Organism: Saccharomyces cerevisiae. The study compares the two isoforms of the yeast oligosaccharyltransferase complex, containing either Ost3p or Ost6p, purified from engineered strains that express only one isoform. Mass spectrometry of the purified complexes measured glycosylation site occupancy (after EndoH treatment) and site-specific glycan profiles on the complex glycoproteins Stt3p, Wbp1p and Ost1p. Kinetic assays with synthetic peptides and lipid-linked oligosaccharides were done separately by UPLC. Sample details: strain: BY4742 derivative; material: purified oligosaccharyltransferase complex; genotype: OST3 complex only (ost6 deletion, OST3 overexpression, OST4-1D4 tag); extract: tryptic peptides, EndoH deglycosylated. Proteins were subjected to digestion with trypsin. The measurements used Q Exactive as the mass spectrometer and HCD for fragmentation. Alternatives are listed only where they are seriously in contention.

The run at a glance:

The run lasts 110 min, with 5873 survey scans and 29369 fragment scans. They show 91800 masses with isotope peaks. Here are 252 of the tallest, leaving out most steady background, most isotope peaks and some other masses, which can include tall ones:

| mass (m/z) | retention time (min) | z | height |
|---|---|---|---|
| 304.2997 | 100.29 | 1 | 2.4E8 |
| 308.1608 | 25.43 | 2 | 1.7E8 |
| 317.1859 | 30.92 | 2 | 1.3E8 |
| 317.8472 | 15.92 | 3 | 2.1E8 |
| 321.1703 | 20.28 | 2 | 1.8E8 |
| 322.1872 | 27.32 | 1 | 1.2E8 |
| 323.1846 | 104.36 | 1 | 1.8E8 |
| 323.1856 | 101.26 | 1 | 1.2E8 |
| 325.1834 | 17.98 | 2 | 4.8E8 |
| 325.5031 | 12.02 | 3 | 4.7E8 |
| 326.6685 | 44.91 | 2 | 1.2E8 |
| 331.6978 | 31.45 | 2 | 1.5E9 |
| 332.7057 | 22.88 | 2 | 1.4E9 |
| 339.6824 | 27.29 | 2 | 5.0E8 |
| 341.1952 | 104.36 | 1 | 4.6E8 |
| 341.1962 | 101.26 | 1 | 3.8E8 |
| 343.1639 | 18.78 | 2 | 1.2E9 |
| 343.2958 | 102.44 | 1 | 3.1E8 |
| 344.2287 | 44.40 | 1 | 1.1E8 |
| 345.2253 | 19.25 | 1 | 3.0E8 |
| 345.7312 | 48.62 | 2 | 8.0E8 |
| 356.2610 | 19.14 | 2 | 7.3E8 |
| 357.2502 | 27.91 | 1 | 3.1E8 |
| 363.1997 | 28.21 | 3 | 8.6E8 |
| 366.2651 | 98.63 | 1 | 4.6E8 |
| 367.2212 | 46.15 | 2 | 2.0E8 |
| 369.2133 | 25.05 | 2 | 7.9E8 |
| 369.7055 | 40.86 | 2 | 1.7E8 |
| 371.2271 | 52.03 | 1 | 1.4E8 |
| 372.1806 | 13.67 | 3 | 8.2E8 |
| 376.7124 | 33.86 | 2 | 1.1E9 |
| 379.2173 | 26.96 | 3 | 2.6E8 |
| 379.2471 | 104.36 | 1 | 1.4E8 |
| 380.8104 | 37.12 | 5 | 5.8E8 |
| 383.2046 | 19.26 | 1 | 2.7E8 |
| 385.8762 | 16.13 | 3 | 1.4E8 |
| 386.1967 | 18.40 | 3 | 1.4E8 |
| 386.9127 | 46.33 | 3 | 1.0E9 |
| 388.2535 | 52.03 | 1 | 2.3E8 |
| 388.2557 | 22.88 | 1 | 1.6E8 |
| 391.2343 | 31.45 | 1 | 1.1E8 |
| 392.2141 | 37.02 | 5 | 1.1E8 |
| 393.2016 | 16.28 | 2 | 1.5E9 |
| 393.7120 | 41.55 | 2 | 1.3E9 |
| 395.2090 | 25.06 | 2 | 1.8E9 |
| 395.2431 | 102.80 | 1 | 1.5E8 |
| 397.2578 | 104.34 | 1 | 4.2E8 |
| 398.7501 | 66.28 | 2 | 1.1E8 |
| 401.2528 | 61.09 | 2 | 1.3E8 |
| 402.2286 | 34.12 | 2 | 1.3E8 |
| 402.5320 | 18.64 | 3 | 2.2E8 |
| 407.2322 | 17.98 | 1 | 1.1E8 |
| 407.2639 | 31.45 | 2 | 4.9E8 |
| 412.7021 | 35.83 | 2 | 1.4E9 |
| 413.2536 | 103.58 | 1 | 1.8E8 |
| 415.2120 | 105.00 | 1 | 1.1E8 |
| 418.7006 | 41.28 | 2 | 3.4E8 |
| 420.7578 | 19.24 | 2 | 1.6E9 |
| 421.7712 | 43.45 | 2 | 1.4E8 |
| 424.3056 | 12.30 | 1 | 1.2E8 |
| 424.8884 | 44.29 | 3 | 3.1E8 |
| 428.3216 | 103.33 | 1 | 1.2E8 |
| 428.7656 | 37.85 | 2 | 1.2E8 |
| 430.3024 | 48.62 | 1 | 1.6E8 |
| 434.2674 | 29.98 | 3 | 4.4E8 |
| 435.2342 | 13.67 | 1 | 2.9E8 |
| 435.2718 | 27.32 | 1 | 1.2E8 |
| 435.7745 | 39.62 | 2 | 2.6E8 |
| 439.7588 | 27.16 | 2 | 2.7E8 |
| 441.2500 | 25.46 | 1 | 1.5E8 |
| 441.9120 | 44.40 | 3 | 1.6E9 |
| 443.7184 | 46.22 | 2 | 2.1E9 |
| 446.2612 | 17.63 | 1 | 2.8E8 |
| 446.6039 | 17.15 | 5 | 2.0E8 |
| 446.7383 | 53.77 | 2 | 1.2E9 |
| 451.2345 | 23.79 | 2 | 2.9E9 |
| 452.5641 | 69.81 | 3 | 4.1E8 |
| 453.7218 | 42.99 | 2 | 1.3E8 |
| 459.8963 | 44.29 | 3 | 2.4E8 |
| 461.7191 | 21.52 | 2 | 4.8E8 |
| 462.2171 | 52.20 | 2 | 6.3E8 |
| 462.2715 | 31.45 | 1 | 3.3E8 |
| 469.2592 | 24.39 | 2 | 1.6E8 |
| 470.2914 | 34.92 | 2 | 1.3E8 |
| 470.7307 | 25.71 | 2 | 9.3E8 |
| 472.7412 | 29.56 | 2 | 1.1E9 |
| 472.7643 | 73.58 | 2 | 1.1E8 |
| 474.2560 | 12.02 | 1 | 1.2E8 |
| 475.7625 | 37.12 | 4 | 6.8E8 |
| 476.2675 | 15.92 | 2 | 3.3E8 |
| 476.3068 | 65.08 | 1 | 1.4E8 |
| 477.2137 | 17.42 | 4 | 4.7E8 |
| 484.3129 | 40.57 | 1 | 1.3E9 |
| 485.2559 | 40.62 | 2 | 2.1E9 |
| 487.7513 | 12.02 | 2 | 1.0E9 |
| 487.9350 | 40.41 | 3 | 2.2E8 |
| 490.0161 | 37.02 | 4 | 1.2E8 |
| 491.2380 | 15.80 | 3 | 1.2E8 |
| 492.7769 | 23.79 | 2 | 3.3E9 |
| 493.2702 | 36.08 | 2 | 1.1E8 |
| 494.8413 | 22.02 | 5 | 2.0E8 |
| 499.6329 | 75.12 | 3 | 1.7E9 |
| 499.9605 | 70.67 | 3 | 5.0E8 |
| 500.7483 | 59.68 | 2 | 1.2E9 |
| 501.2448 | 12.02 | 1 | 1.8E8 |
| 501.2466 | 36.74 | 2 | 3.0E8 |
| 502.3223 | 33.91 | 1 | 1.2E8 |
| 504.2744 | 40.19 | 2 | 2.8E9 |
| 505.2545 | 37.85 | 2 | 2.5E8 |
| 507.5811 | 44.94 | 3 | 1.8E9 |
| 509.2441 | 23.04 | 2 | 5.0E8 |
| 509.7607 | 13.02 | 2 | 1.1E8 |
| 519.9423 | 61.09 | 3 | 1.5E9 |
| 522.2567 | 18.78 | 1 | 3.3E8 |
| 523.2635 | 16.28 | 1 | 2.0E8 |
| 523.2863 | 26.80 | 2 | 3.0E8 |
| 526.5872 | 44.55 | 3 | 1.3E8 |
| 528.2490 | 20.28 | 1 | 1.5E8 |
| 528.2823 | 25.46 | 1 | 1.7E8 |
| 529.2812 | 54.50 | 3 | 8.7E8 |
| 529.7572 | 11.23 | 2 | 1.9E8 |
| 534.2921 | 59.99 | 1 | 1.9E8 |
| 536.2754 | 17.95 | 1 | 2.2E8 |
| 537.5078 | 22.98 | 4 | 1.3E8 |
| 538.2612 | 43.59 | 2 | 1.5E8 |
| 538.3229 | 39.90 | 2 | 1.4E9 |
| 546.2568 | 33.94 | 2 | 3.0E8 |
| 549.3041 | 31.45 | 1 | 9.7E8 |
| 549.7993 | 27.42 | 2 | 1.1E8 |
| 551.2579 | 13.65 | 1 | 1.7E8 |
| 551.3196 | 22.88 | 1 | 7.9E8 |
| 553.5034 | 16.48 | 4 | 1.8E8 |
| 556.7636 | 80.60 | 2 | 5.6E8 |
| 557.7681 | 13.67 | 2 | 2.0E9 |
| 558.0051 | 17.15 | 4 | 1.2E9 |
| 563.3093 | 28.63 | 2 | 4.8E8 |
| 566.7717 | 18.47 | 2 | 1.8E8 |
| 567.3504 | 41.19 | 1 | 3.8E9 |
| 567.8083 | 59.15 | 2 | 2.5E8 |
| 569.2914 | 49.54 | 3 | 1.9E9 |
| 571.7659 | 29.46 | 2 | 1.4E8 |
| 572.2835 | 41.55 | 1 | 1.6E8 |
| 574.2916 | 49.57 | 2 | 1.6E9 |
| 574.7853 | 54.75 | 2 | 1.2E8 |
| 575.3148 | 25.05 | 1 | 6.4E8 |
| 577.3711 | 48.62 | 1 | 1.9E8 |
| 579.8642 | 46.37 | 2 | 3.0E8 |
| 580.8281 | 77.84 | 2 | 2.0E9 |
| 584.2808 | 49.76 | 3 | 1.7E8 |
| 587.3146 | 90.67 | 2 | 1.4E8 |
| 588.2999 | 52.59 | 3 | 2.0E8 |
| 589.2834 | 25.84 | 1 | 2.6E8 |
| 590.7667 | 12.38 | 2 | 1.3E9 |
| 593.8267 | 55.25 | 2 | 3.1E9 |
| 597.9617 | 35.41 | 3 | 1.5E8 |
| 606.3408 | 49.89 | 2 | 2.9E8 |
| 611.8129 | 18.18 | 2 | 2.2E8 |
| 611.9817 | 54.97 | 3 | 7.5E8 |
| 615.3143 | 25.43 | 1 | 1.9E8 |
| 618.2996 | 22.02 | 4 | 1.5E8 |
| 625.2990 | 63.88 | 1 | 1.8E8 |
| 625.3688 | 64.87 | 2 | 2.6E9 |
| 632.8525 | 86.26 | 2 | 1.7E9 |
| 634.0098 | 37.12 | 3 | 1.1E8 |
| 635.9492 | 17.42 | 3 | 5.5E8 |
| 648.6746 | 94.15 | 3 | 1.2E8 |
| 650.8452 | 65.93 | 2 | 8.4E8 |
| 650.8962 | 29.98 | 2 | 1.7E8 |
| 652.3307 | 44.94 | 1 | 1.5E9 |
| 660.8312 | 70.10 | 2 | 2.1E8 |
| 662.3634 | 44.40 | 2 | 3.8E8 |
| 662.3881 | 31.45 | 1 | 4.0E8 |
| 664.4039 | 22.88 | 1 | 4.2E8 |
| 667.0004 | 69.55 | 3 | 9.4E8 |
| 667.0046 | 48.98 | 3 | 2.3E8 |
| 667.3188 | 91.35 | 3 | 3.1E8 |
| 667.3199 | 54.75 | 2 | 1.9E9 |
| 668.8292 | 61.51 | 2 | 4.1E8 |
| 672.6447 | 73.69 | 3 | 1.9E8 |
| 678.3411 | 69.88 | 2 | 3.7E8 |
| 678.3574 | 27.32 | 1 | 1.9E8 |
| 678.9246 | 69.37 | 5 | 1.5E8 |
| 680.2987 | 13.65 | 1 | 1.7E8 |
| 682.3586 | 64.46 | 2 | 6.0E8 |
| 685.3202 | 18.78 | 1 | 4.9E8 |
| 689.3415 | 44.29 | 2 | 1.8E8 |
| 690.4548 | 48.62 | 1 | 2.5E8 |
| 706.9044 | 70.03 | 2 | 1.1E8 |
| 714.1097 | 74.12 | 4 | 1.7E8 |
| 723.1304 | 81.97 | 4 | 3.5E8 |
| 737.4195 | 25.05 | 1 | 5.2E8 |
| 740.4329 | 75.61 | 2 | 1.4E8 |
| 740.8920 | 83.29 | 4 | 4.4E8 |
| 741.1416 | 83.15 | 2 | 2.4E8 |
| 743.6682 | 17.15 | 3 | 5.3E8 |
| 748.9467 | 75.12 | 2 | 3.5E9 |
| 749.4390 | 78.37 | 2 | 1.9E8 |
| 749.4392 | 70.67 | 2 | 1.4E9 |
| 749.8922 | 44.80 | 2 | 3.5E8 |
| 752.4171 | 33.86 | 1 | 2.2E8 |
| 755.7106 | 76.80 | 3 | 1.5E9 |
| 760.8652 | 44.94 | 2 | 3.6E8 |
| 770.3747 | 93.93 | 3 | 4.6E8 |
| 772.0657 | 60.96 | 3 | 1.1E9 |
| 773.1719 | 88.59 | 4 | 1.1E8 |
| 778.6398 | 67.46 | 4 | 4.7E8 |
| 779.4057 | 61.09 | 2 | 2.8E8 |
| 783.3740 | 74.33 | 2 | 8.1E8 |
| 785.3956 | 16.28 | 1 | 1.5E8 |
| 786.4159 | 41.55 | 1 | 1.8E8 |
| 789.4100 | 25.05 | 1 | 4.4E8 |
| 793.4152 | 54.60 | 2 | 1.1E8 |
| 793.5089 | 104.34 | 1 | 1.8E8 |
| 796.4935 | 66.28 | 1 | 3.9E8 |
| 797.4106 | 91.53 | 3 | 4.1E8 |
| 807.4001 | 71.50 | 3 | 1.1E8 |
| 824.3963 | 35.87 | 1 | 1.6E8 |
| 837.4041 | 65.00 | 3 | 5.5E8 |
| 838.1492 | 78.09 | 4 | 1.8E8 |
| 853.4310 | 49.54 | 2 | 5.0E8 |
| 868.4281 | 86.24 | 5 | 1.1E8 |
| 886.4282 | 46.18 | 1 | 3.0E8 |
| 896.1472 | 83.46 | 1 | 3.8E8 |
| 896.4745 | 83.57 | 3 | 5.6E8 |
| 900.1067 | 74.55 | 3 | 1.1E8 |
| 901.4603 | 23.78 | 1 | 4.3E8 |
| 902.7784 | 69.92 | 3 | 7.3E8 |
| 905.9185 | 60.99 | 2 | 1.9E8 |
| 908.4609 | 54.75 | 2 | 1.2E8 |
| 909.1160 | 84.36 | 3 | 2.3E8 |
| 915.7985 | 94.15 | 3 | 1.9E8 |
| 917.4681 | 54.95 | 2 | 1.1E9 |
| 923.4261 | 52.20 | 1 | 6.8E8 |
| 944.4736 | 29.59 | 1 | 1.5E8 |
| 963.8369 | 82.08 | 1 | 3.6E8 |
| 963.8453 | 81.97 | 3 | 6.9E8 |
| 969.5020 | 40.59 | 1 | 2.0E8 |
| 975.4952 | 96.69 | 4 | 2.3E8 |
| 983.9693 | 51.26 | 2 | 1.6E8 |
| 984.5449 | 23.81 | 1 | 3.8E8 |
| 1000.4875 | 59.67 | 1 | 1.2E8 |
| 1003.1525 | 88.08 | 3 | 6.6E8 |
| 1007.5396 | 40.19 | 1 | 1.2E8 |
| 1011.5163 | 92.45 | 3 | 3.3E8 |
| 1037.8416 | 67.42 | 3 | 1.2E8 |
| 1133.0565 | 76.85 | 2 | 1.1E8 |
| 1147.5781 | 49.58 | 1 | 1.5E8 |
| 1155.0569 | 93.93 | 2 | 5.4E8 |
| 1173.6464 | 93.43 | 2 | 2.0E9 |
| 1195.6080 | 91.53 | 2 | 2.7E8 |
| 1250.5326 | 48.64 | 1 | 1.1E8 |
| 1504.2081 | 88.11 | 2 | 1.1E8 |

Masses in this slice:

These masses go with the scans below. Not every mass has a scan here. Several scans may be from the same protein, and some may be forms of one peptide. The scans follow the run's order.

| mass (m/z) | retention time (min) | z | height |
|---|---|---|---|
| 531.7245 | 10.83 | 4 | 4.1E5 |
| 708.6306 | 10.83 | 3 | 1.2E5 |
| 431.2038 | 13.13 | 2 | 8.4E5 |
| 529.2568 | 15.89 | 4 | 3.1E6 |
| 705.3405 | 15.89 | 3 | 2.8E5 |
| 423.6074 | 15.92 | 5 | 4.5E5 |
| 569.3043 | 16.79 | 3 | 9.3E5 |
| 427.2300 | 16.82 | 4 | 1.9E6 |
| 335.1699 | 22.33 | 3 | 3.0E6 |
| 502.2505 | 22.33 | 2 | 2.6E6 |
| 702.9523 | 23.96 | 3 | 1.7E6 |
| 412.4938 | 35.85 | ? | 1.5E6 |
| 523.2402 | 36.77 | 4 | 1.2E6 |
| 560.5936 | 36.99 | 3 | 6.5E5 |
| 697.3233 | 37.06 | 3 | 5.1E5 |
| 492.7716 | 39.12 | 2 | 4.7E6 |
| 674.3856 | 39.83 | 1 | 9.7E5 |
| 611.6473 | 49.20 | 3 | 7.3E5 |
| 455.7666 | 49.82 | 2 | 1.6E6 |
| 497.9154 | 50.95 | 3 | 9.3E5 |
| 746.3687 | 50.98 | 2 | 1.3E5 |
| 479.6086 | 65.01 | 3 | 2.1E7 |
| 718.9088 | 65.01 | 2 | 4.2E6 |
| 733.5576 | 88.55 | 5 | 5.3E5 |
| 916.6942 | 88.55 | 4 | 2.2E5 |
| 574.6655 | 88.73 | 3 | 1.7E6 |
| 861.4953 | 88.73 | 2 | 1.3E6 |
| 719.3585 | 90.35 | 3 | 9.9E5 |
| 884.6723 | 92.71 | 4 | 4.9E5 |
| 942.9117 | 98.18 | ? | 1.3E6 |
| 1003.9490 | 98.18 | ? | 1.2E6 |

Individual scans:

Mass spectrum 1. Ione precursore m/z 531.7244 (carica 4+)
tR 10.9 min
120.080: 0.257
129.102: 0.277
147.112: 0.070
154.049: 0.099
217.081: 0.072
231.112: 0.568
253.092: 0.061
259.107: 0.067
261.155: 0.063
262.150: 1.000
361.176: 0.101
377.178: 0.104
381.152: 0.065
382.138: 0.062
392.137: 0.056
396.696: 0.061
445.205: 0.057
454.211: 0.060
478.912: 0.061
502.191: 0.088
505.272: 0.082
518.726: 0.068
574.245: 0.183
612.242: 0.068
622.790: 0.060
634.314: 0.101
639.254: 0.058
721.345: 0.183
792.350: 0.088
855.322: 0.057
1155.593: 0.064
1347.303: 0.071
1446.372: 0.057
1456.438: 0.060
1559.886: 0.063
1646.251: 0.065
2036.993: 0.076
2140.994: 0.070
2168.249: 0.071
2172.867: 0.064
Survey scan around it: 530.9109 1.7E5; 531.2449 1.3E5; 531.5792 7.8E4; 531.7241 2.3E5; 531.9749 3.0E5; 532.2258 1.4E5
Matched peaks: y2 = 262.150 | y3 = 377.178 | y4 = 505.272 | y5 = 634.314 | y6 = 721.345 | y6 2+ = 361.176 | y7 2+ = 396.696 | y8 2+ = 454.211 | y9 2+ = 518.726 | y8-H2O 2+ = 445.205 | y10-H2O 2+ = 574.245 | b2-NH3 = 259.107 | b4-H2O = 502.191 | b5-H2O = 639.254 | b7-NH3 = 855.322 | internal SE = 217.081 | internal DH = 253.092 | internal DHQ = 381.152 | internal EDH = 382.138 | F immonium = 120.080
Top hit: QFEDHQSSEEDASEKDSR [90%]
From: Nucleoporin NUP159 (NUP159, P40477)

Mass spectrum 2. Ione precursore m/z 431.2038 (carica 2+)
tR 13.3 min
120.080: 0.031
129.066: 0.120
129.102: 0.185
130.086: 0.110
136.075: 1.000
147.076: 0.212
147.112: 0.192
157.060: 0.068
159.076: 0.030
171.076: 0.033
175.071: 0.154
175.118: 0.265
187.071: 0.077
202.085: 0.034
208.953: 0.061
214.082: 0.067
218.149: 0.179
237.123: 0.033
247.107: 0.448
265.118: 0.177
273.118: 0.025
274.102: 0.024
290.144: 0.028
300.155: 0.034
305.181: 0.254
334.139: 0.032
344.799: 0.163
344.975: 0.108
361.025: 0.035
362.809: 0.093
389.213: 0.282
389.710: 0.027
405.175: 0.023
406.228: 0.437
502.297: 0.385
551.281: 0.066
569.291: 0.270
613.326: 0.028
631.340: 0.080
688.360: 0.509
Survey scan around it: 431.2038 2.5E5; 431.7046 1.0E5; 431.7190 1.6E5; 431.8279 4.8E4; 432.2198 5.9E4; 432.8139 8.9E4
Matched peaks: y1 = 147.112 | y2 = 218.149 | y3 = 305.181 | y4 = 406.228 | y5 = 569.291 | y1-H2O = 129.102 | y1-NH3 = 130.086 | y5-H2O = 551.281 | a2 = 265.118 | internal SA = 159.076 | Y immonium = 136.075
Top hit: EYYTSAK [95%]
From: Nucleoporin NUP159 (NUP159, P40477)
Likely interfering peptide: SSGEIVDR, 2+, precursor 431.72. Ions: b2 = 175.071 | y1 = 175.118 | y2 = 290.144 | y3 = 389.213 | y4 = 502.297 | y5 = 631.340 | y6 = 688.360

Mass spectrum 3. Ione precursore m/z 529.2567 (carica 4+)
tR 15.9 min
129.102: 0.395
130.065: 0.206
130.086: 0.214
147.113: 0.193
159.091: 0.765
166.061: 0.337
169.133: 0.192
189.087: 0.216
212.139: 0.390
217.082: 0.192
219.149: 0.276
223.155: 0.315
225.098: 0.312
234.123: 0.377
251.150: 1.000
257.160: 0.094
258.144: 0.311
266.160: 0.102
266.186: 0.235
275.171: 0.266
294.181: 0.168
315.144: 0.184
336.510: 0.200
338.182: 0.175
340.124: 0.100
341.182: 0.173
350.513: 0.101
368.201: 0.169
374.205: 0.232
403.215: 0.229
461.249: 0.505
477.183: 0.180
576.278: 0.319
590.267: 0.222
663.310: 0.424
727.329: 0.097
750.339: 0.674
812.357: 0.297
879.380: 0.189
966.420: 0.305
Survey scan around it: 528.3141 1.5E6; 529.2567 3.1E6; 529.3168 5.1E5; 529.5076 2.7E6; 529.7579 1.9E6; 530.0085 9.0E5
Matched peaks: y1 = 147.113 | y2 = 275.171 | y3 = 461.249 | y4 = 576.278 | y5 = 663.310 | y6 = 750.339 | y7 = 879.380 | y8 = 966.420 | b2 = 251.150 | b3 = 338.182 | b5 = 590.267 | b6 = 727.329 | b9 3+ = 350.513 | y1-H2O = 129.102 | y1-NH3 = 130.086 | y2-H2O = 257.160 | y2-NH3 = 258.144 | a2 = 223.155 | internal SE-CO = 189.087 | internal SE = 217.082 | internal HS = 225.098 | internal HK = 266.160 | internal PPV = 294.181 | internal WQ = 315.144 | internal SHD = 340.124 | internal HSHD = 477.183 | W immonium = 159.091
Top hit: LHSHDHKPPVSESSDWQK [99%]
From: Dolichyl-phosphate-mannose--protein mannosyltransferase 1 (PMT1, P33775)

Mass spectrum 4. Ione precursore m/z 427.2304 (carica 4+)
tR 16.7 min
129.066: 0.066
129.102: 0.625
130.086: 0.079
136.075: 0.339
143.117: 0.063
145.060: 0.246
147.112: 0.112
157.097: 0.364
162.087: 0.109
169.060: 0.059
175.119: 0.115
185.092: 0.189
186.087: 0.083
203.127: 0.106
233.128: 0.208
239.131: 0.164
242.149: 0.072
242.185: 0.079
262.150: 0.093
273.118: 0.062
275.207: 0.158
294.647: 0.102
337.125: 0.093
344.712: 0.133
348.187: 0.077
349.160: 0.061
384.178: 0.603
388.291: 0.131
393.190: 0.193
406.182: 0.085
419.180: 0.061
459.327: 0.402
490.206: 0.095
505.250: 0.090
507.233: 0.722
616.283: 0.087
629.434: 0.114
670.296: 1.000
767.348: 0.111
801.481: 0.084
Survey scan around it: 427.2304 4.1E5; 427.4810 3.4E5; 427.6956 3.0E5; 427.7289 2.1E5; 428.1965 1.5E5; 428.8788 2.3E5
Matched peaks: y1 = 147.112 | y2 = 275.207 | y3 = 388.291 | y4 = 459.327 | y6 = 629.434 | y8 = 801.481 | b2 = 145.060 | b3 = 273.118 | y1-H2O = 129.102 | y1-NH3 = 130.086
Top hit: SGQPNHGVQGDGIALKK [99%]
From: Nucleoporin NUP159 (NUP159, P40477)

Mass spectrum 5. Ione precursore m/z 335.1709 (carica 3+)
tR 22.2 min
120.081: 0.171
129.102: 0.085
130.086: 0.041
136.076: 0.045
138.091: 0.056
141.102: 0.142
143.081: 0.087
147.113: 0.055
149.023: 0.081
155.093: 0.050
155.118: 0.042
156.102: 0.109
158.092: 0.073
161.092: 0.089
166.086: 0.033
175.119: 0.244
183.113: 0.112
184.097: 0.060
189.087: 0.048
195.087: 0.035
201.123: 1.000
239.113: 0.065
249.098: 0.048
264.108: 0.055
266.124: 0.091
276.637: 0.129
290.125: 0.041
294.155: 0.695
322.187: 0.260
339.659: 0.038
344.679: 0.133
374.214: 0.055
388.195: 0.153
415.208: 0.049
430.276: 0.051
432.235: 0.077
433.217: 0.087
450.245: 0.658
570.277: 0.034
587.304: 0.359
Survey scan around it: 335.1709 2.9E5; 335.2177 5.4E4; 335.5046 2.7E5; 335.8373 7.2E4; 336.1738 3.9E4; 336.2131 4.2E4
Matched peaks: y1 = 175.119 | y2 = 322.187 | y3 = 450.245 | y4 = 587.304 | y4 2+ = 294.155 | y5 2+ = 344.679 | y6 2+ = 388.195 | y1-NH3 = 158.092 | y3-H2O = 432.235 | y3-NH3 = 433.217 | y4-NH3 = 570.277 | a2 = 201.123 | internal ST-CO = 161.092 | internal ST = 189.087 | internal TH = 239.113 | internal HQ = 266.124 | F immonium = 120.081
Top hit: DLSTHQFR [99%]
From: Nucleoporin NUP159 (NUP159, P40477)

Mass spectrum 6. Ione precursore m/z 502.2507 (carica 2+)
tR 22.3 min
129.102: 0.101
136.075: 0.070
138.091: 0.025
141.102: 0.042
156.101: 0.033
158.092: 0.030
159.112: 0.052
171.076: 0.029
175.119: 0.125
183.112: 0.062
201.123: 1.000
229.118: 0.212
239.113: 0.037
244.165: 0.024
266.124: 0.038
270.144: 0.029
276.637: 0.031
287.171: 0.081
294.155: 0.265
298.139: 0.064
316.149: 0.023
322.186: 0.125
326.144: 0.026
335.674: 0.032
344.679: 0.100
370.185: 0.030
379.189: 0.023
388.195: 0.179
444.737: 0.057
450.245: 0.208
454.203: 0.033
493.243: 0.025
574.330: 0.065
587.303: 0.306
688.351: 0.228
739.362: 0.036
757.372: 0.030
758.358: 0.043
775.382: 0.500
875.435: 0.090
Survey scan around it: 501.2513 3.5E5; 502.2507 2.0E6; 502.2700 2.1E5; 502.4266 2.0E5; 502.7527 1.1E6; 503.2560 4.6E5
Same neutral mass as scan 5, in a different charge state and at about the same time. Recurring here: that scan's y1, y2, y3, y4, y4 2+, y5 2+ and y6 2+.
Matched peaks: y1 = 175.119 | y2 = 322.186 | y3 = 450.245 | y4 = 587.303 | y4 2+ = 294.155 | y5 = 688.351 | y5 2+ = 344.679 | y6 = 775.382 | y6 2+ = 388.195 | y7 2+ = 444.737 | b2 = 229.118 | b3 = 316.149 | y1-NH3 = 158.092 | y5-H2O 2+ = 335.674 | y6-H2O = 757.372 | y6-NH3 = 758.358 | y6-H2O 2+ = 379.189 | b3-H2O = 298.139 | a2 = 201.123 | p-H2O 2+ = 493.243 | internal TH = 239.113 | internal HQ = 266.124 | internal STH = 326.144 | internal STHQ = 454.203
Top hit: DLSTHQFR [99%]
From: Nucleoporin NUP159 (NUP159, P40477)

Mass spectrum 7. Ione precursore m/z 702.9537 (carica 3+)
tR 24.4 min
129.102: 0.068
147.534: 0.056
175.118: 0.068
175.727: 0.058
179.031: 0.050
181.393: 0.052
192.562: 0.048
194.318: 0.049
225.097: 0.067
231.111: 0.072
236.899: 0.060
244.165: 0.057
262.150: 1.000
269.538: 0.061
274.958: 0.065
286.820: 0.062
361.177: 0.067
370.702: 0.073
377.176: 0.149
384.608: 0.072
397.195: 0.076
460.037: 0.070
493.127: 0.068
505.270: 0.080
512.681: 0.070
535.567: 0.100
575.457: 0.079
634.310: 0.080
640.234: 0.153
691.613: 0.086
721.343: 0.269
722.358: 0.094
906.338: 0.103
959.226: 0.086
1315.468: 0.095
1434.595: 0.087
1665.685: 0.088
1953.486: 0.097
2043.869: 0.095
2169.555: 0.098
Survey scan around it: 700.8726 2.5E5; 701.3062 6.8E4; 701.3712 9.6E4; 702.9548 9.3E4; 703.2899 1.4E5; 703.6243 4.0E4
Against scan 1, this peptide measures about 17.03 Da lighter. Shared peaks include that scan's y2, y3, y4, y5, y6 and y6 2+.
Matched peaks: y1 = 175.118 | y2 = 262.150 | y3 = 377.176 | y4 = 505.270 | y5 = 634.310 | y6 = 721.343 | y6 2+ = 361.177 | b5 = 640.234 | b11 = 1315.468 | a2 = 231.111
Top hit: (pyro)-QFEDHQSSEEDASEKDSR [90%]
From: Nucleoporin NUP159 (NUP159, P40477)

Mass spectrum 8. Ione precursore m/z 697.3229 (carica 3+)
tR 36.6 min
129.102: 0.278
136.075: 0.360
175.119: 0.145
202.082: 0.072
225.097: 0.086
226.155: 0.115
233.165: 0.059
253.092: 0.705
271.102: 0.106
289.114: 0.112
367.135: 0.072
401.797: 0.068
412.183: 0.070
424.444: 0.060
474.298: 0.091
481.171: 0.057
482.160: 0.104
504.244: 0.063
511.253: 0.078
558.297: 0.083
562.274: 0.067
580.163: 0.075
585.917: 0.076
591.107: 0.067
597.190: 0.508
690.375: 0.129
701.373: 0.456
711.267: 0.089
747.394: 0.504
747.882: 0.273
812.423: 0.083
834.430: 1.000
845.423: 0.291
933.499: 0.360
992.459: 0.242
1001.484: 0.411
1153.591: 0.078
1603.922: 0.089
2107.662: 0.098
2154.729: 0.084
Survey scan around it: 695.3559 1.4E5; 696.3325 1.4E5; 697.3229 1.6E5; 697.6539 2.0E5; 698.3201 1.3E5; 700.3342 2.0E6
Matched peaks: y1 = 175.119 | y4 = 474.298 | y6 = 690.375 | y7 = 747.394 | y8 = 834.430 | y9 = 933.499 | y11 = 1153.591 | b2 = 253.092 | b3 = 367.135 | b4 = 482.160 | b5 = 597.190 | b5-NH3 = 580.163 | a2 = 225.097 | internal PK = 226.155 | Y immonium = 136.075
Top hit: DHNDDPKDGYVSGSEISVR [90%]
From: Nucleoporin NUP159 (NUP159, P40477)

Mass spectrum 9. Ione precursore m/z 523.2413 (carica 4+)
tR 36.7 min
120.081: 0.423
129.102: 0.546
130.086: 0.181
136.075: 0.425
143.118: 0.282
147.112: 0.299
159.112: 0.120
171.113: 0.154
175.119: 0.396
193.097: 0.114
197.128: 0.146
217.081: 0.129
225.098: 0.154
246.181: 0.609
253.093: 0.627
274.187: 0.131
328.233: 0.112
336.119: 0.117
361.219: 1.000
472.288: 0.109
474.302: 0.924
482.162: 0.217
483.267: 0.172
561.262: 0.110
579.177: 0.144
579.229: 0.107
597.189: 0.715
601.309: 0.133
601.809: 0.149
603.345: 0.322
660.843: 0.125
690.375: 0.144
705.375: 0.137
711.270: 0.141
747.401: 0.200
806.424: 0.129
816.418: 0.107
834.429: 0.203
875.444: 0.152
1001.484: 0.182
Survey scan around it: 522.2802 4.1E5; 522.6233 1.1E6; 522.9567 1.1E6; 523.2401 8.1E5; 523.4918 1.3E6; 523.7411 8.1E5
The same neutral mass as scan 8, at another charge and at about the same time. Recurring here: scan 8's b2, b4, b5, y1, y4, y6, y7 and y8.
Matched peaks: y1 = 175.119 | y2 = 274.187 | y3 = 361.219 | y4 = 474.302 | y5 = 603.345 | y6 = 690.375 | y7 = 747.401 | y8 = 834.429 | b2 = 253.093 | b4 = 482.162 | b5 = 597.189 | b10 2+ = 579.229 | y8-H2O = 816.418 | b5-H2O = 579.177 | a2 = 225.098 | internal SE = 217.081 | internal DGY = 336.119 | internal PKDGY = 561.262 | Y immonium = 136.075
Top hit: DHNDDPKDGYVSGSEISVR [99%]
From: Nucleoporin NUP159 (NUP159, P40477)

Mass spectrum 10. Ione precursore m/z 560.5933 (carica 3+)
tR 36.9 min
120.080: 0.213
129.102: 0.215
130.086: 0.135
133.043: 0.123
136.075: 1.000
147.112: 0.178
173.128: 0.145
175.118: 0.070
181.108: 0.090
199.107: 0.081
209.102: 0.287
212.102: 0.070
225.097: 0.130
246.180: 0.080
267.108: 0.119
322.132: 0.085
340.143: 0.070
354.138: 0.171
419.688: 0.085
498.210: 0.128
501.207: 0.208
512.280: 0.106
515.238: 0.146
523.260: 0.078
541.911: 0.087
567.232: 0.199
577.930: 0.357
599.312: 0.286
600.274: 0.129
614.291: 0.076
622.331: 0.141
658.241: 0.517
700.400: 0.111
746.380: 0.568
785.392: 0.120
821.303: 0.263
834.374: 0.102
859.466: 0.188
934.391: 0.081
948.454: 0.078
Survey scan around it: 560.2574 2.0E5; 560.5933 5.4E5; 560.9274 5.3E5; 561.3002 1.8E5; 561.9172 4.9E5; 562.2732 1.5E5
Matched peaks: y1 = 147.112 | y2 = 246.180 | y4 = 512.280 | y5 = 599.312 | y6 = 746.380 | y7 = 859.466 | b2 = 209.102 | b3 = 340.143 | b5 = 498.210 | b6 = 658.241 | b7 = 821.303 | b8 = 934.391 | y1-H2O = 129.102 | y1-NH3 = 130.086 | b3-H2O = 322.132 | a2 = 181.108 | internal SH = 225.097 | internal HE = 267.108 | internal SHE = 354.138 | internal FSHE = 501.207 | F immonium = 120.080 | C(cam) immonium = 133.043 | Y immonium = 136.075
Top hit: HAMTGC(cam)YLFSHEVK [99%]
From: Dolichyl-phosphate-mannose--protein mannosyltransferase 1 (PMT1, P33775)

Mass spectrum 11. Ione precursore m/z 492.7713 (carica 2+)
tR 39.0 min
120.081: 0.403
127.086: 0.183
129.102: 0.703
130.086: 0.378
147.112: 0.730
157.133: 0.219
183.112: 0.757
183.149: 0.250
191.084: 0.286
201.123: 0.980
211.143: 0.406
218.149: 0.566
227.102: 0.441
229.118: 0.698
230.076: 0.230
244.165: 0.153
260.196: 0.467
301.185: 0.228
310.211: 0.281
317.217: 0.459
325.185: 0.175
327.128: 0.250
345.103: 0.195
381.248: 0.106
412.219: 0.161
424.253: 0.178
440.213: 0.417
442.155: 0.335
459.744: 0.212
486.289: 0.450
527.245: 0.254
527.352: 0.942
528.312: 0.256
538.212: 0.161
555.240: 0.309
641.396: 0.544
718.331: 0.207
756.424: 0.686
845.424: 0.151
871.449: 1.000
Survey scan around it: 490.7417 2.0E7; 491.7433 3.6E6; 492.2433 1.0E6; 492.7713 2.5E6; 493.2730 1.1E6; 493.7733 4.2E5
Matched peaks: y1 = 147.112 | y2 = 218.149 | y3 = 317.217 | y5 = 527.352 | y6 = 641.396 | y7 = 756.424 | y8 = 871.449 | b2 = 229.118 | b5 = 555.240 | y1-H2O = 129.102 | y1-NH3 = 130.086 | b5-NH3 = 538.212 | a2 = 201.123 | a5 = 527.245 | internal PL-CO = 183.149 | internal PL = 211.143 | internal DN = 230.076 | internal PLV = 310.211 | internal NPL = 325.185 | internal DNP = 327.128 | internal DDN = 345.103 | internal PLVA = 381.248 | internal NPLV = 424.253 | internal DNPL = 440.213 | internal DDNP = 442.155
Top hit: LDDNPLVAK [99%]
From: Nucleoporin NUP159 (NUP159, P40477)

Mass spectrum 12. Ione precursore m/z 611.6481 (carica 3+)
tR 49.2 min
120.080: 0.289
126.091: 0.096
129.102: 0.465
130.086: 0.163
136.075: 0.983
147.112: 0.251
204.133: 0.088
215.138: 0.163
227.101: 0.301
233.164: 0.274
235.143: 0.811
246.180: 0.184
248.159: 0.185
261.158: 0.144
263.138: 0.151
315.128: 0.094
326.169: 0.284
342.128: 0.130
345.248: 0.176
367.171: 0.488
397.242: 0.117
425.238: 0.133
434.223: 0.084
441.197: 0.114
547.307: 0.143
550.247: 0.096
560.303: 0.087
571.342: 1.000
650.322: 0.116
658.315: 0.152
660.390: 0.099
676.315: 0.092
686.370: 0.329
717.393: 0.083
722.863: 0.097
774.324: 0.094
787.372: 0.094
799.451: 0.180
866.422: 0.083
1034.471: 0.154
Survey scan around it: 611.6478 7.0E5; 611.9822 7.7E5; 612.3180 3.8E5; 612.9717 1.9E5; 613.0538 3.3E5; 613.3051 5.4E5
Matched peaks: y1 = 147.112 | y2 = 246.180 | y3 = 345.248 | y5 = 571.342 | y6 = 686.370 | y7 = 799.451 | b2 = 261.158 | b9 = 1034.471 | y1-H2O = 129.102 | y1-NH3 = 130.086 | a2 = 233.164 | internal LDP = 326.169 | internal DPE = 342.128 | internal PEVV = 425.238 | internal DPEV = 441.197 | F immonium = 120.080
Top hit: IFKDTEGNELDPEVVK [90%]
From: Dolichyl-phosphate-mannose--protein mannosyltransferase 1 (PMT1, P33775)

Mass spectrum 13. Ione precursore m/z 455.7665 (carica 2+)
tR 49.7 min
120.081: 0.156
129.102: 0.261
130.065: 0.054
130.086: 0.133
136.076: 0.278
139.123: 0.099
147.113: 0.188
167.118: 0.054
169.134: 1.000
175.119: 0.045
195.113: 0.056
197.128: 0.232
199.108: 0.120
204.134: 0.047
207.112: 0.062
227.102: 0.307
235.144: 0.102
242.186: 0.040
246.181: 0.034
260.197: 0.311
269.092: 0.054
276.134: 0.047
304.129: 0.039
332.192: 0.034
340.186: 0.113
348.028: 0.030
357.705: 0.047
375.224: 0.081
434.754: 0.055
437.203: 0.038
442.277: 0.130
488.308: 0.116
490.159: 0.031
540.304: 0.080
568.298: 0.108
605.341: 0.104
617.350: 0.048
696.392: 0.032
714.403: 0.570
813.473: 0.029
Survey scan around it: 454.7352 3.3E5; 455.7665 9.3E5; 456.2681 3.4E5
Matched peaks: y1 = 147.113 | y2 = 260.197 | y3 = 375.224 | y4 = 488.308 | y5 = 617.350 | y6 = 714.403 | y6 2+ = 357.705 | y7 = 813.473 | b2 = 197.128 | y1-H2O = 129.102 | y1-NH3 = 130.086 | y2-H2O = 242.186 | y6-H2O = 696.392 | a2 = 169.134 | internal PE-CO = 199.108 | internal PE = 227.102 | internal PEL = 340.186 | internal PELDI = 568.298
Top hit: PVPELDIK [99%]
From: Dolichyl-phosphate-mannose--protein mannosyltransferase 1 (PMT1, P33775)

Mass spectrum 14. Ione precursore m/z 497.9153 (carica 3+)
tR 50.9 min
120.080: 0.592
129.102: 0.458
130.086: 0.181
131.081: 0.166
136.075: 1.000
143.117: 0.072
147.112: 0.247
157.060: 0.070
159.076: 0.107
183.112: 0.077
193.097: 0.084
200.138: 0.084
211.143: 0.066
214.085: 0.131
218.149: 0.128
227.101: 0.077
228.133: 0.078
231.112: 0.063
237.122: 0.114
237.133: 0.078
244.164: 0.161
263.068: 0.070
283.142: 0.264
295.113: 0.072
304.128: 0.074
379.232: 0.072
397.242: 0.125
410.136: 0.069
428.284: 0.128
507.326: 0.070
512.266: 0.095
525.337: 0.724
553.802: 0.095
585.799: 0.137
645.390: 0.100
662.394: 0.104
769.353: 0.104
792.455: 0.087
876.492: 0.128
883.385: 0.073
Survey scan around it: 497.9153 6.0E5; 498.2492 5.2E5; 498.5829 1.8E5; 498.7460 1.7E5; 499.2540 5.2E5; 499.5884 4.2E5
Matched peaks: y1 = 147.112 | y2 = 218.149 | y4 = 428.284 | y5 = 525.337 | y6 = 662.394 | y8 = 876.492 | y9 2+ = 512.266 | y10 2+ = 585.799 | b2 = 159.076 | y1-H2O = 129.102 | y1-NH3 = 130.086 | y2-H2O = 200.138 | y10-CH4SO 2+ = 553.802 | b3-H2O = 304.128 | a2 = 131.081 | internal PL = 211.143 | internal VH = 237.133 | internal M(ox)D = 263.068 | internal PPLA = 379.232 | internal FM(ox)D = 410.136 | F immonium = 120.080 | Y immonium = 136.075
Top hit: GTYFM(ox)DVHPPLAK [99%]
From: Dolichyl-phosphate-mannose--protein mannosyltransferase 1 (PMT1, P33775)

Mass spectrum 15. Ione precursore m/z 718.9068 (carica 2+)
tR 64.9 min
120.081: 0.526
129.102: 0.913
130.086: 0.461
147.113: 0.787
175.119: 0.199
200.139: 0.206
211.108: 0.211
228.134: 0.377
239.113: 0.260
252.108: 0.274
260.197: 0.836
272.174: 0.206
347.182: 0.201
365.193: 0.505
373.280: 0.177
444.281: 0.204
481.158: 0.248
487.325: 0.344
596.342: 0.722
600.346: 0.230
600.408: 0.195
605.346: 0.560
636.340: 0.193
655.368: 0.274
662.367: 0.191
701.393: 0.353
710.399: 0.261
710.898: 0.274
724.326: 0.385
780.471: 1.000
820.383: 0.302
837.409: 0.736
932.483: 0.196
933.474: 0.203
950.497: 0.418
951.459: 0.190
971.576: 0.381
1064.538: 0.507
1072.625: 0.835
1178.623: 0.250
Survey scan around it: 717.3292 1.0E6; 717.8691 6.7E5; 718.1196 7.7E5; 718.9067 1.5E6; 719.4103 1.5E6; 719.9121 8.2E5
Matched peaks: y1 = 147.113 | y2 = 260.197 | y3 = 373.280 | y4 = 487.325 | y5 = 600.408 | y8 = 971.576 | y9 = 1072.625 | y10 2+ = 605.346 | y11 2+ = 662.367 | b2 = 228.134 | b3 = 365.193 | b6 = 724.326 | b7 = 837.409 | b8 = 950.497 | b9 = 1064.538 | y1-H2O = 129.102 | y1-NH3 = 130.086 | y10-H2O 2+ = 596.342 | b2-NH3 = 211.108 | b3-H2O = 347.182 | b7-NH3 = 820.383 | b8-H2O = 932.483 | b8-NH3 = 933.474 | a2 = 200.139 | p-NH3 2+ = 710.399 | internal HT = 239.113 | internal NH = 252.108 | p-NH3 2+ M+1 = 710.898
Top hit: INHTEELLNILK [99%]
From: Nucleoporin NUP159 (NUP159, P40477)

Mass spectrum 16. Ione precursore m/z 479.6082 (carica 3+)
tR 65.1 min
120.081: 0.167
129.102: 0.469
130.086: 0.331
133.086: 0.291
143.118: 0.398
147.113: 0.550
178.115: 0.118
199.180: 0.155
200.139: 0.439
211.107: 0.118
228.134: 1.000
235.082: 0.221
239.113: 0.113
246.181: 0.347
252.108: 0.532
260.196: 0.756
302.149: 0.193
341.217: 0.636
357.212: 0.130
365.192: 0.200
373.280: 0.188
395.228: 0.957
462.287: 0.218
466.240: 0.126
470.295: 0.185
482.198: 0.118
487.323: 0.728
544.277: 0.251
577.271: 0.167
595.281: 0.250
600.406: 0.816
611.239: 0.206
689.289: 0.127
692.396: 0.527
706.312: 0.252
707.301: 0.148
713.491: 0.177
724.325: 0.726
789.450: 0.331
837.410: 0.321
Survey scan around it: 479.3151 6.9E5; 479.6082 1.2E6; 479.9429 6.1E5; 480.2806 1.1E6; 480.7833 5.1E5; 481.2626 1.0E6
The same neutral mass as scan 15, at another charge and at about the same time. Recurring here: that scan's b3, b6, b7, y1, y2, y3, y4 and y5.
Matched peaks: y1 = 147.113 | y2 = 260.196 | y3 = 373.280 | y4 = 487.323 | y5 = 600.406 | y6 = 713.491 | b2 = 228.134 | b3 = 365.192 | b4 = 466.240 | b5 = 595.281 | b6 = 724.325 | b7 = 837.410 | y1-H2O = 129.102 | y1-NH3 = 130.086 | y4-NH3 = 470.295 | b2-NH3 = 211.107 | b5-H2O = 577.271 | b6-H2O = 706.312 | b6-NH3 = 707.301 | a2 = 200.139 | internal HT = 239.113 | internal NH = 252.108 | internal LLN = 341.217 | internal NHTE = 482.198
Top hit: INHTEELLNILK [99%]
From: Nucleoporin NUP159 (NUP159, P40477)

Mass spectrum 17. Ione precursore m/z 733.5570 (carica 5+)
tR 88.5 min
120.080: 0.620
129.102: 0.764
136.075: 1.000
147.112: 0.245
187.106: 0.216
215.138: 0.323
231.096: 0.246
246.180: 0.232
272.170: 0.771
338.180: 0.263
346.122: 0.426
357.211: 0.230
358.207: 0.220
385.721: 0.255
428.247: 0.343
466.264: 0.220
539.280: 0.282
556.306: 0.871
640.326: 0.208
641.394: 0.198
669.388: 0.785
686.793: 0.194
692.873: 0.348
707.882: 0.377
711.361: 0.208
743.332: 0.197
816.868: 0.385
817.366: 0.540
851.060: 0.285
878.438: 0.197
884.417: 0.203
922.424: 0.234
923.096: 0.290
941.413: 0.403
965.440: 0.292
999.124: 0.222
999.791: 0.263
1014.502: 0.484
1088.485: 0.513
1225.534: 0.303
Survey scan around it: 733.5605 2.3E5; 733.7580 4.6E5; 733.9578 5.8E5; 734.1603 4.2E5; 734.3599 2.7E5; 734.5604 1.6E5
Matched peaks: y1 = 147.112 | y2 = 246.180 | y4 = 466.264 | y6 = 640.326 | y7 = 711.361 | y9 = 941.413 | y10 = 1088.485 | y11 = 1225.534 | y12 2+ = 686.793 | y13 2+ = 743.332 | y14 2+ = 816.868 | y22 3+ = 851.060 | y24 3+ = 922.424 | y25 3+ = 965.440 | y26 3+ = 999.124 | b3 = 357.211 | b4 = 428.247 | b5 = 556.306 | b6 = 669.388 | b7 2+ = 385.721 | b9 = 1014.502 | b16 2+ = 878.438 | y1-H2O = 129.102 | b5-NH3 = 539.280 | a6 = 641.394 | internal IT = 215.138 | internal TE = 231.096 | internal TED = 346.122 | F immonium = 120.080 | Y immonium = 136.075 | y14 2+ M+1 = 817.366
Top hit: KDIAQITEDVANAKEEYLFLM(ox)HFDDASSGYVK [99%]
From: Nucleoporin NUP159 (NUP159, P40477)

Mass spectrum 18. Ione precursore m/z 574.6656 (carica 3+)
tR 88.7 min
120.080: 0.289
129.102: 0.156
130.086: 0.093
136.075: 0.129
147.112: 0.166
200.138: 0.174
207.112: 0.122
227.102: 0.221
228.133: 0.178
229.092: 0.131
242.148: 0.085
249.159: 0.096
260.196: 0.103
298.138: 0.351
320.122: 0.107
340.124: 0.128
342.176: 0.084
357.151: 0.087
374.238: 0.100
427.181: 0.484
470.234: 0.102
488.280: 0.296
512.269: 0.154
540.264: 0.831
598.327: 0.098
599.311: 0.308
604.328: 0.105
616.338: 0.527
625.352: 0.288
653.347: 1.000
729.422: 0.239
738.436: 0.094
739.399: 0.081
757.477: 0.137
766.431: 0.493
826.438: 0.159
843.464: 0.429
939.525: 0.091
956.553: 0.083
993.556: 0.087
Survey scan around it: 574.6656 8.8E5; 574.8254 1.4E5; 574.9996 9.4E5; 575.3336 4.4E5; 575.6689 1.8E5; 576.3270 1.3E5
Matched peaks: y1 = 147.112 | y2 = 260.196 | y3 = 374.238 | y4 = 488.280 | y5 = 616.338 | y6 = 729.422 | y7 = 843.464 | y8 = 956.553 | b5 = 540.264 | b6 = 653.347 | b7 = 766.431 | b9 = 993.556 | y1-H2O = 129.102 | y1-NH3 = 130.086 | y5-NH3 = 599.311 | y7-NH3 = 826.438 | y8-NH3 = 939.525 | a5 = 512.269 | a6 = 625.352 | a7 = 738.436 | internal LN-CO = 200.138 | internal PE = 227.102 | internal LN = 228.133 | internal NN = 229.092 | internal IQ = 242.148 | internal PEA = 298.138 | internal NNI = 342.176 | internal QNN = 357.151 | internal PEAE = 427.181 | internal NIQN = 470.234
Top hit: IPEAEILLNIQNNIK [99%]
From: Nucleoporin NUP159 (NUP159, P40477)

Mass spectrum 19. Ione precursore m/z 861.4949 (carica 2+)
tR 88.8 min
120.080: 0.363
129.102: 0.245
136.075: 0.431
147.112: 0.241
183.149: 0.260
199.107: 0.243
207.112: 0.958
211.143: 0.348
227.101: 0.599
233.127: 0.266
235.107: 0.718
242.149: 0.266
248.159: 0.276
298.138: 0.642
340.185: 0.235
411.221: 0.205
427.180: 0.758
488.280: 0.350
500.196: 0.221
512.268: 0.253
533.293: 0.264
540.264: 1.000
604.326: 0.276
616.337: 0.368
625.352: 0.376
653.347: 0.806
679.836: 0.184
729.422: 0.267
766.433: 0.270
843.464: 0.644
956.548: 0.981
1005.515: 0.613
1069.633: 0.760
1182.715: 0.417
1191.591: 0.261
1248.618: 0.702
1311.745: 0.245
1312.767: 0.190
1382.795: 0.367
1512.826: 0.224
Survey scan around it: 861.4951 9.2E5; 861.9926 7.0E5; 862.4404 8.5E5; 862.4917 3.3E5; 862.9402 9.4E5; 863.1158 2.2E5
The same neutral mass as scan 18, at another charge and at about the same time. Shared peaks include that scan's b6, b7, y1, y4, y5, y6, y7 and y8.
Matched peaks: y1 = 147.112 | y4 = 488.280 | y5 = 616.337 | y6 = 729.422 | y7 = 843.464 | y8 = 956.548 | y9 = 1069.633 | y10 = 1182.715 | y12 = 1382.795 | b2 = 211.143 | b3 = 340.185 | b4 = 411.221 | b5 = 540.264 | b6 = 653.347 | b7 = 766.433 | y1-H2O = 129.102 | a2 = 183.149 | a5 = 512.268 | a6 = 625.352 | internal PE-CO = 199.107 | internal PE = 227.101 | internal IQ = 242.149 | internal PEA = 298.138 | internal PEAE = 427.180
Top hit: IPEAEILLNIQNNIK [99%]
From: Nucleoporin NUP159 (NUP159, P40477)

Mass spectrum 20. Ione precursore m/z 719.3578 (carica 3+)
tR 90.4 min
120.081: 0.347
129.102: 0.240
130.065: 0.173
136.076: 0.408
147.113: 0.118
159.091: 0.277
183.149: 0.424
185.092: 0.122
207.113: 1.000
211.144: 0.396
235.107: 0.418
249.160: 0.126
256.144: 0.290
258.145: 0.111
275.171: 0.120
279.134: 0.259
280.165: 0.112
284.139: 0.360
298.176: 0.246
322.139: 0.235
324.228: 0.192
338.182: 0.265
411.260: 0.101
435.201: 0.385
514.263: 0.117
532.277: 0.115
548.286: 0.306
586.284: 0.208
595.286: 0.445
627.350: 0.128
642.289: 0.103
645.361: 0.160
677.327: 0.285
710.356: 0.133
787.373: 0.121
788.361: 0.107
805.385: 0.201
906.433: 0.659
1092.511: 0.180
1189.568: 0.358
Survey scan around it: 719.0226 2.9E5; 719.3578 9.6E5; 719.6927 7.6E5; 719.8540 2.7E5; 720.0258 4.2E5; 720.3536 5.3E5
Matched peaks: y1 = 147.113 | y2 = 275.171 | y3 = 435.201 | y4 = 548.286 | y5 = 677.327 | y6 = 805.385 | y7 = 906.433 | y8 = 1092.511 | y9 = 1189.568 | y9 2+ = 595.286 | b2 = 235.107 | b3 = 322.139 | b5 = 532.277 | b6 = 645.361 | y1-H2O = 129.102 | y2-NH3 = 258.145 | y6-H2O = 787.373 | y6-NH3 = 788.361 | y9-H2O 2+ = 586.284 | b5-H2O = 514.263 | b6-H2O = 627.350 | a2 = 207.113 | internal PI-CO = 183.149 | internal SP = 185.092 | internal PI = 211.144 | internal PW-CO = 256.144 | internal SPI-H2O = 280.165 | internal PW = 284.139 | internal SPI = 298.176 | internal PII = 324.228 | internal SPII = 411.260 | internal PWTQE = 642.289 | F immonium = 120.081 | Y immonium = 136.076 | W immonium = 159.091
Top hit: SFSPIIYGTPWTQELC(cam)QK as its M+1 isotope [99%]
From: Dolichyl-phosphate-mannose--protein mannosyltransferase 1 (PMT1, P33775)

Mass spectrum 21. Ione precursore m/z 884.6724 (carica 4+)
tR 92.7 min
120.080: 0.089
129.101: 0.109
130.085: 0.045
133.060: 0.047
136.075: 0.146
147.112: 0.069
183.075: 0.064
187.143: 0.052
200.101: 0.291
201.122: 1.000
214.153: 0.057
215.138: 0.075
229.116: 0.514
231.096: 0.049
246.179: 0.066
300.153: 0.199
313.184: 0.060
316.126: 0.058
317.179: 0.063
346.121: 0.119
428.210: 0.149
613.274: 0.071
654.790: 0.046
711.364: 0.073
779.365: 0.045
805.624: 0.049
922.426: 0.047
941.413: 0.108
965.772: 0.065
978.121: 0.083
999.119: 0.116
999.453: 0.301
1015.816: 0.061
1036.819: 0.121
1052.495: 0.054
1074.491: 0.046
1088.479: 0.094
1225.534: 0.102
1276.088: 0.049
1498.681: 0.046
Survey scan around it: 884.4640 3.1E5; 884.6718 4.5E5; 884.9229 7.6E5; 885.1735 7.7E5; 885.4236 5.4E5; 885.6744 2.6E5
Against scan 17, the neutral mass is about 128.09 Da lighter. Recurring here: that scan's y1, y2, y7, y9, y10, y11, y24 3+ and y26 3+. Shifted by that mass: scan 17's b3 to 229.116 (b2 here), b4 to 300.153 (b3 here), b5 to 428.210 (b4 here).
Matched peaks: y1 = 147.112 | y2 = 246.179 | y7 = 711.364 | y9 = 941.413 | y10 = 1088.479 | y11 = 1225.534 | y11 2+ = 613.274 | y22 2+ = 1276.088 | y24 3+ = 922.426 | y26 3+ = 999.119 | y27 3+ = 1036.819 | b2 = 229.116 | b3 = 300.153 | b4 = 428.210 | y1-H2O = 129.101 | y1-NH3 = 130.085 | a2 = 201.122 | internal IT-CO = 187.143 | internal AQ = 200.101 | internal IT = 215.138 | internal TE = 231.096 | internal IAQ = 313.184 | internal TED = 346.121 | F immonium = 120.080 | Y immonium = 136.075 | y26 3+ M+1 = 999.453
Top hit: DIAQITEDVANAKEEYLFLM(ox)HFDDASSGYVK [90%]
From: Nucleoporin NUP159 (NUP159, P40477)

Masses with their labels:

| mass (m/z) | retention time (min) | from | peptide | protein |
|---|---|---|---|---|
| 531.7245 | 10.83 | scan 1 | QFEDHQSSEEDASEKDSR | NUP159 |
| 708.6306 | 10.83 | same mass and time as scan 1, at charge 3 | QFEDHQSSEEDASEKDSR | NUP159 |
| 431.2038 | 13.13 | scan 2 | EYYTSAK | NUP159 |
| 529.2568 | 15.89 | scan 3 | LHSHDHKPPVSESSDWQK | PMT1 |
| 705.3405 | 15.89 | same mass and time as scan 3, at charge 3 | LHSHDHKPPVSESSDWQK | PMT1 |
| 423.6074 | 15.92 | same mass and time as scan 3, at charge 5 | LHSHDHKPPVSESSDWQK | PMT1 |
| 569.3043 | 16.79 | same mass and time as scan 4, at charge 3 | SGQPNHGVQGDGIALKK | NUP159 |
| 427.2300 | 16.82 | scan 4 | SGQPNHGVQGDGIALKK | NUP159 |
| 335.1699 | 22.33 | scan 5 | DLSTHQFR | NUP159 |
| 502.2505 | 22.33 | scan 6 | DLSTHQFR | NUP159 |
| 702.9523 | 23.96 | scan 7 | (pyro)-QFEDHQSSEEDASEKDSR | NUP159 |
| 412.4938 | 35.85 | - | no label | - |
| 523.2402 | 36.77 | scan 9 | DHNDDPKDGYVSGSEISVR | NUP159 |
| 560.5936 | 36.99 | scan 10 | HAMTGC(cam)YLFSHEVK | PMT1 |
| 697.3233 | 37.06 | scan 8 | DHNDDPKDGYVSGSEISVR | NUP159 |
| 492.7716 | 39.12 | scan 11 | LDDNPLVAK | NUP159 |
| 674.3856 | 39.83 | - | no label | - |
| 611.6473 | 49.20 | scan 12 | IFKDTEGNELDPEVVK | PMT1 |
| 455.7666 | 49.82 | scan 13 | PVPELDIK | PMT1 |
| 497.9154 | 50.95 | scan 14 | GTYFM(ox)DVHPPLAK | PMT1 |
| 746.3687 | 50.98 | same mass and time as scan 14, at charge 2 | GTYFM(ox)DVHPPLAK | PMT1 |
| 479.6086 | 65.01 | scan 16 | INHTEELLNILK | NUP159 |
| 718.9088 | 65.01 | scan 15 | INHTEELLNILK | NUP159 |
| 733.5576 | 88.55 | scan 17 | KDIAQITEDVANAKEEYLFLM(ox)HFDDASSGYVK | NUP159 |
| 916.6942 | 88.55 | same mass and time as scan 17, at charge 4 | KDIAQITEDVANAKEEYLFLM(ox)HFDDASSGYVK | NUP159 |
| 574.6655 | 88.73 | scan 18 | IPEAEILLNIQNNIK | NUP159 |
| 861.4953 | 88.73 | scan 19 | IPEAEILLNIQNNIK | NUP159 |
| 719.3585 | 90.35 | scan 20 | SFSPIIYGTPWTQELC(cam)QK as its M+1 isotope | PMT1 |
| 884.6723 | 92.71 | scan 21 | DIAQITEDVANAKEEYLFLM(ox)HFDDASSGYVK | NUP159 |
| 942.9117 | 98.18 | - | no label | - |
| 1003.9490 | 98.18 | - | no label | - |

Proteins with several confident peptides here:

- Scans 1, 2, 4, 5, 6, 7, 8, 9, 11, 15, 16, 17, 18, 19 and 21: 10 peptides of Nucleoporin NUP159 (NUP159, P40477). These scans cover residues 929-947, 1004-1020, 1035-1052, 1192-1198, 1263-1277, 1301-1340, 1356-1367 and 1376-1384 of its 1460 residues.
- Scans 3, 10, 12, 13, 14 and 20: 6 peptides of Dolichyl-phosphate-mannose--protein mannosyltransferase 1 (PMT1, P33775). These scans cover residues 15-22, 91-103, 408-425, 472-485, 703-720 and 782-797 of its 817 residues.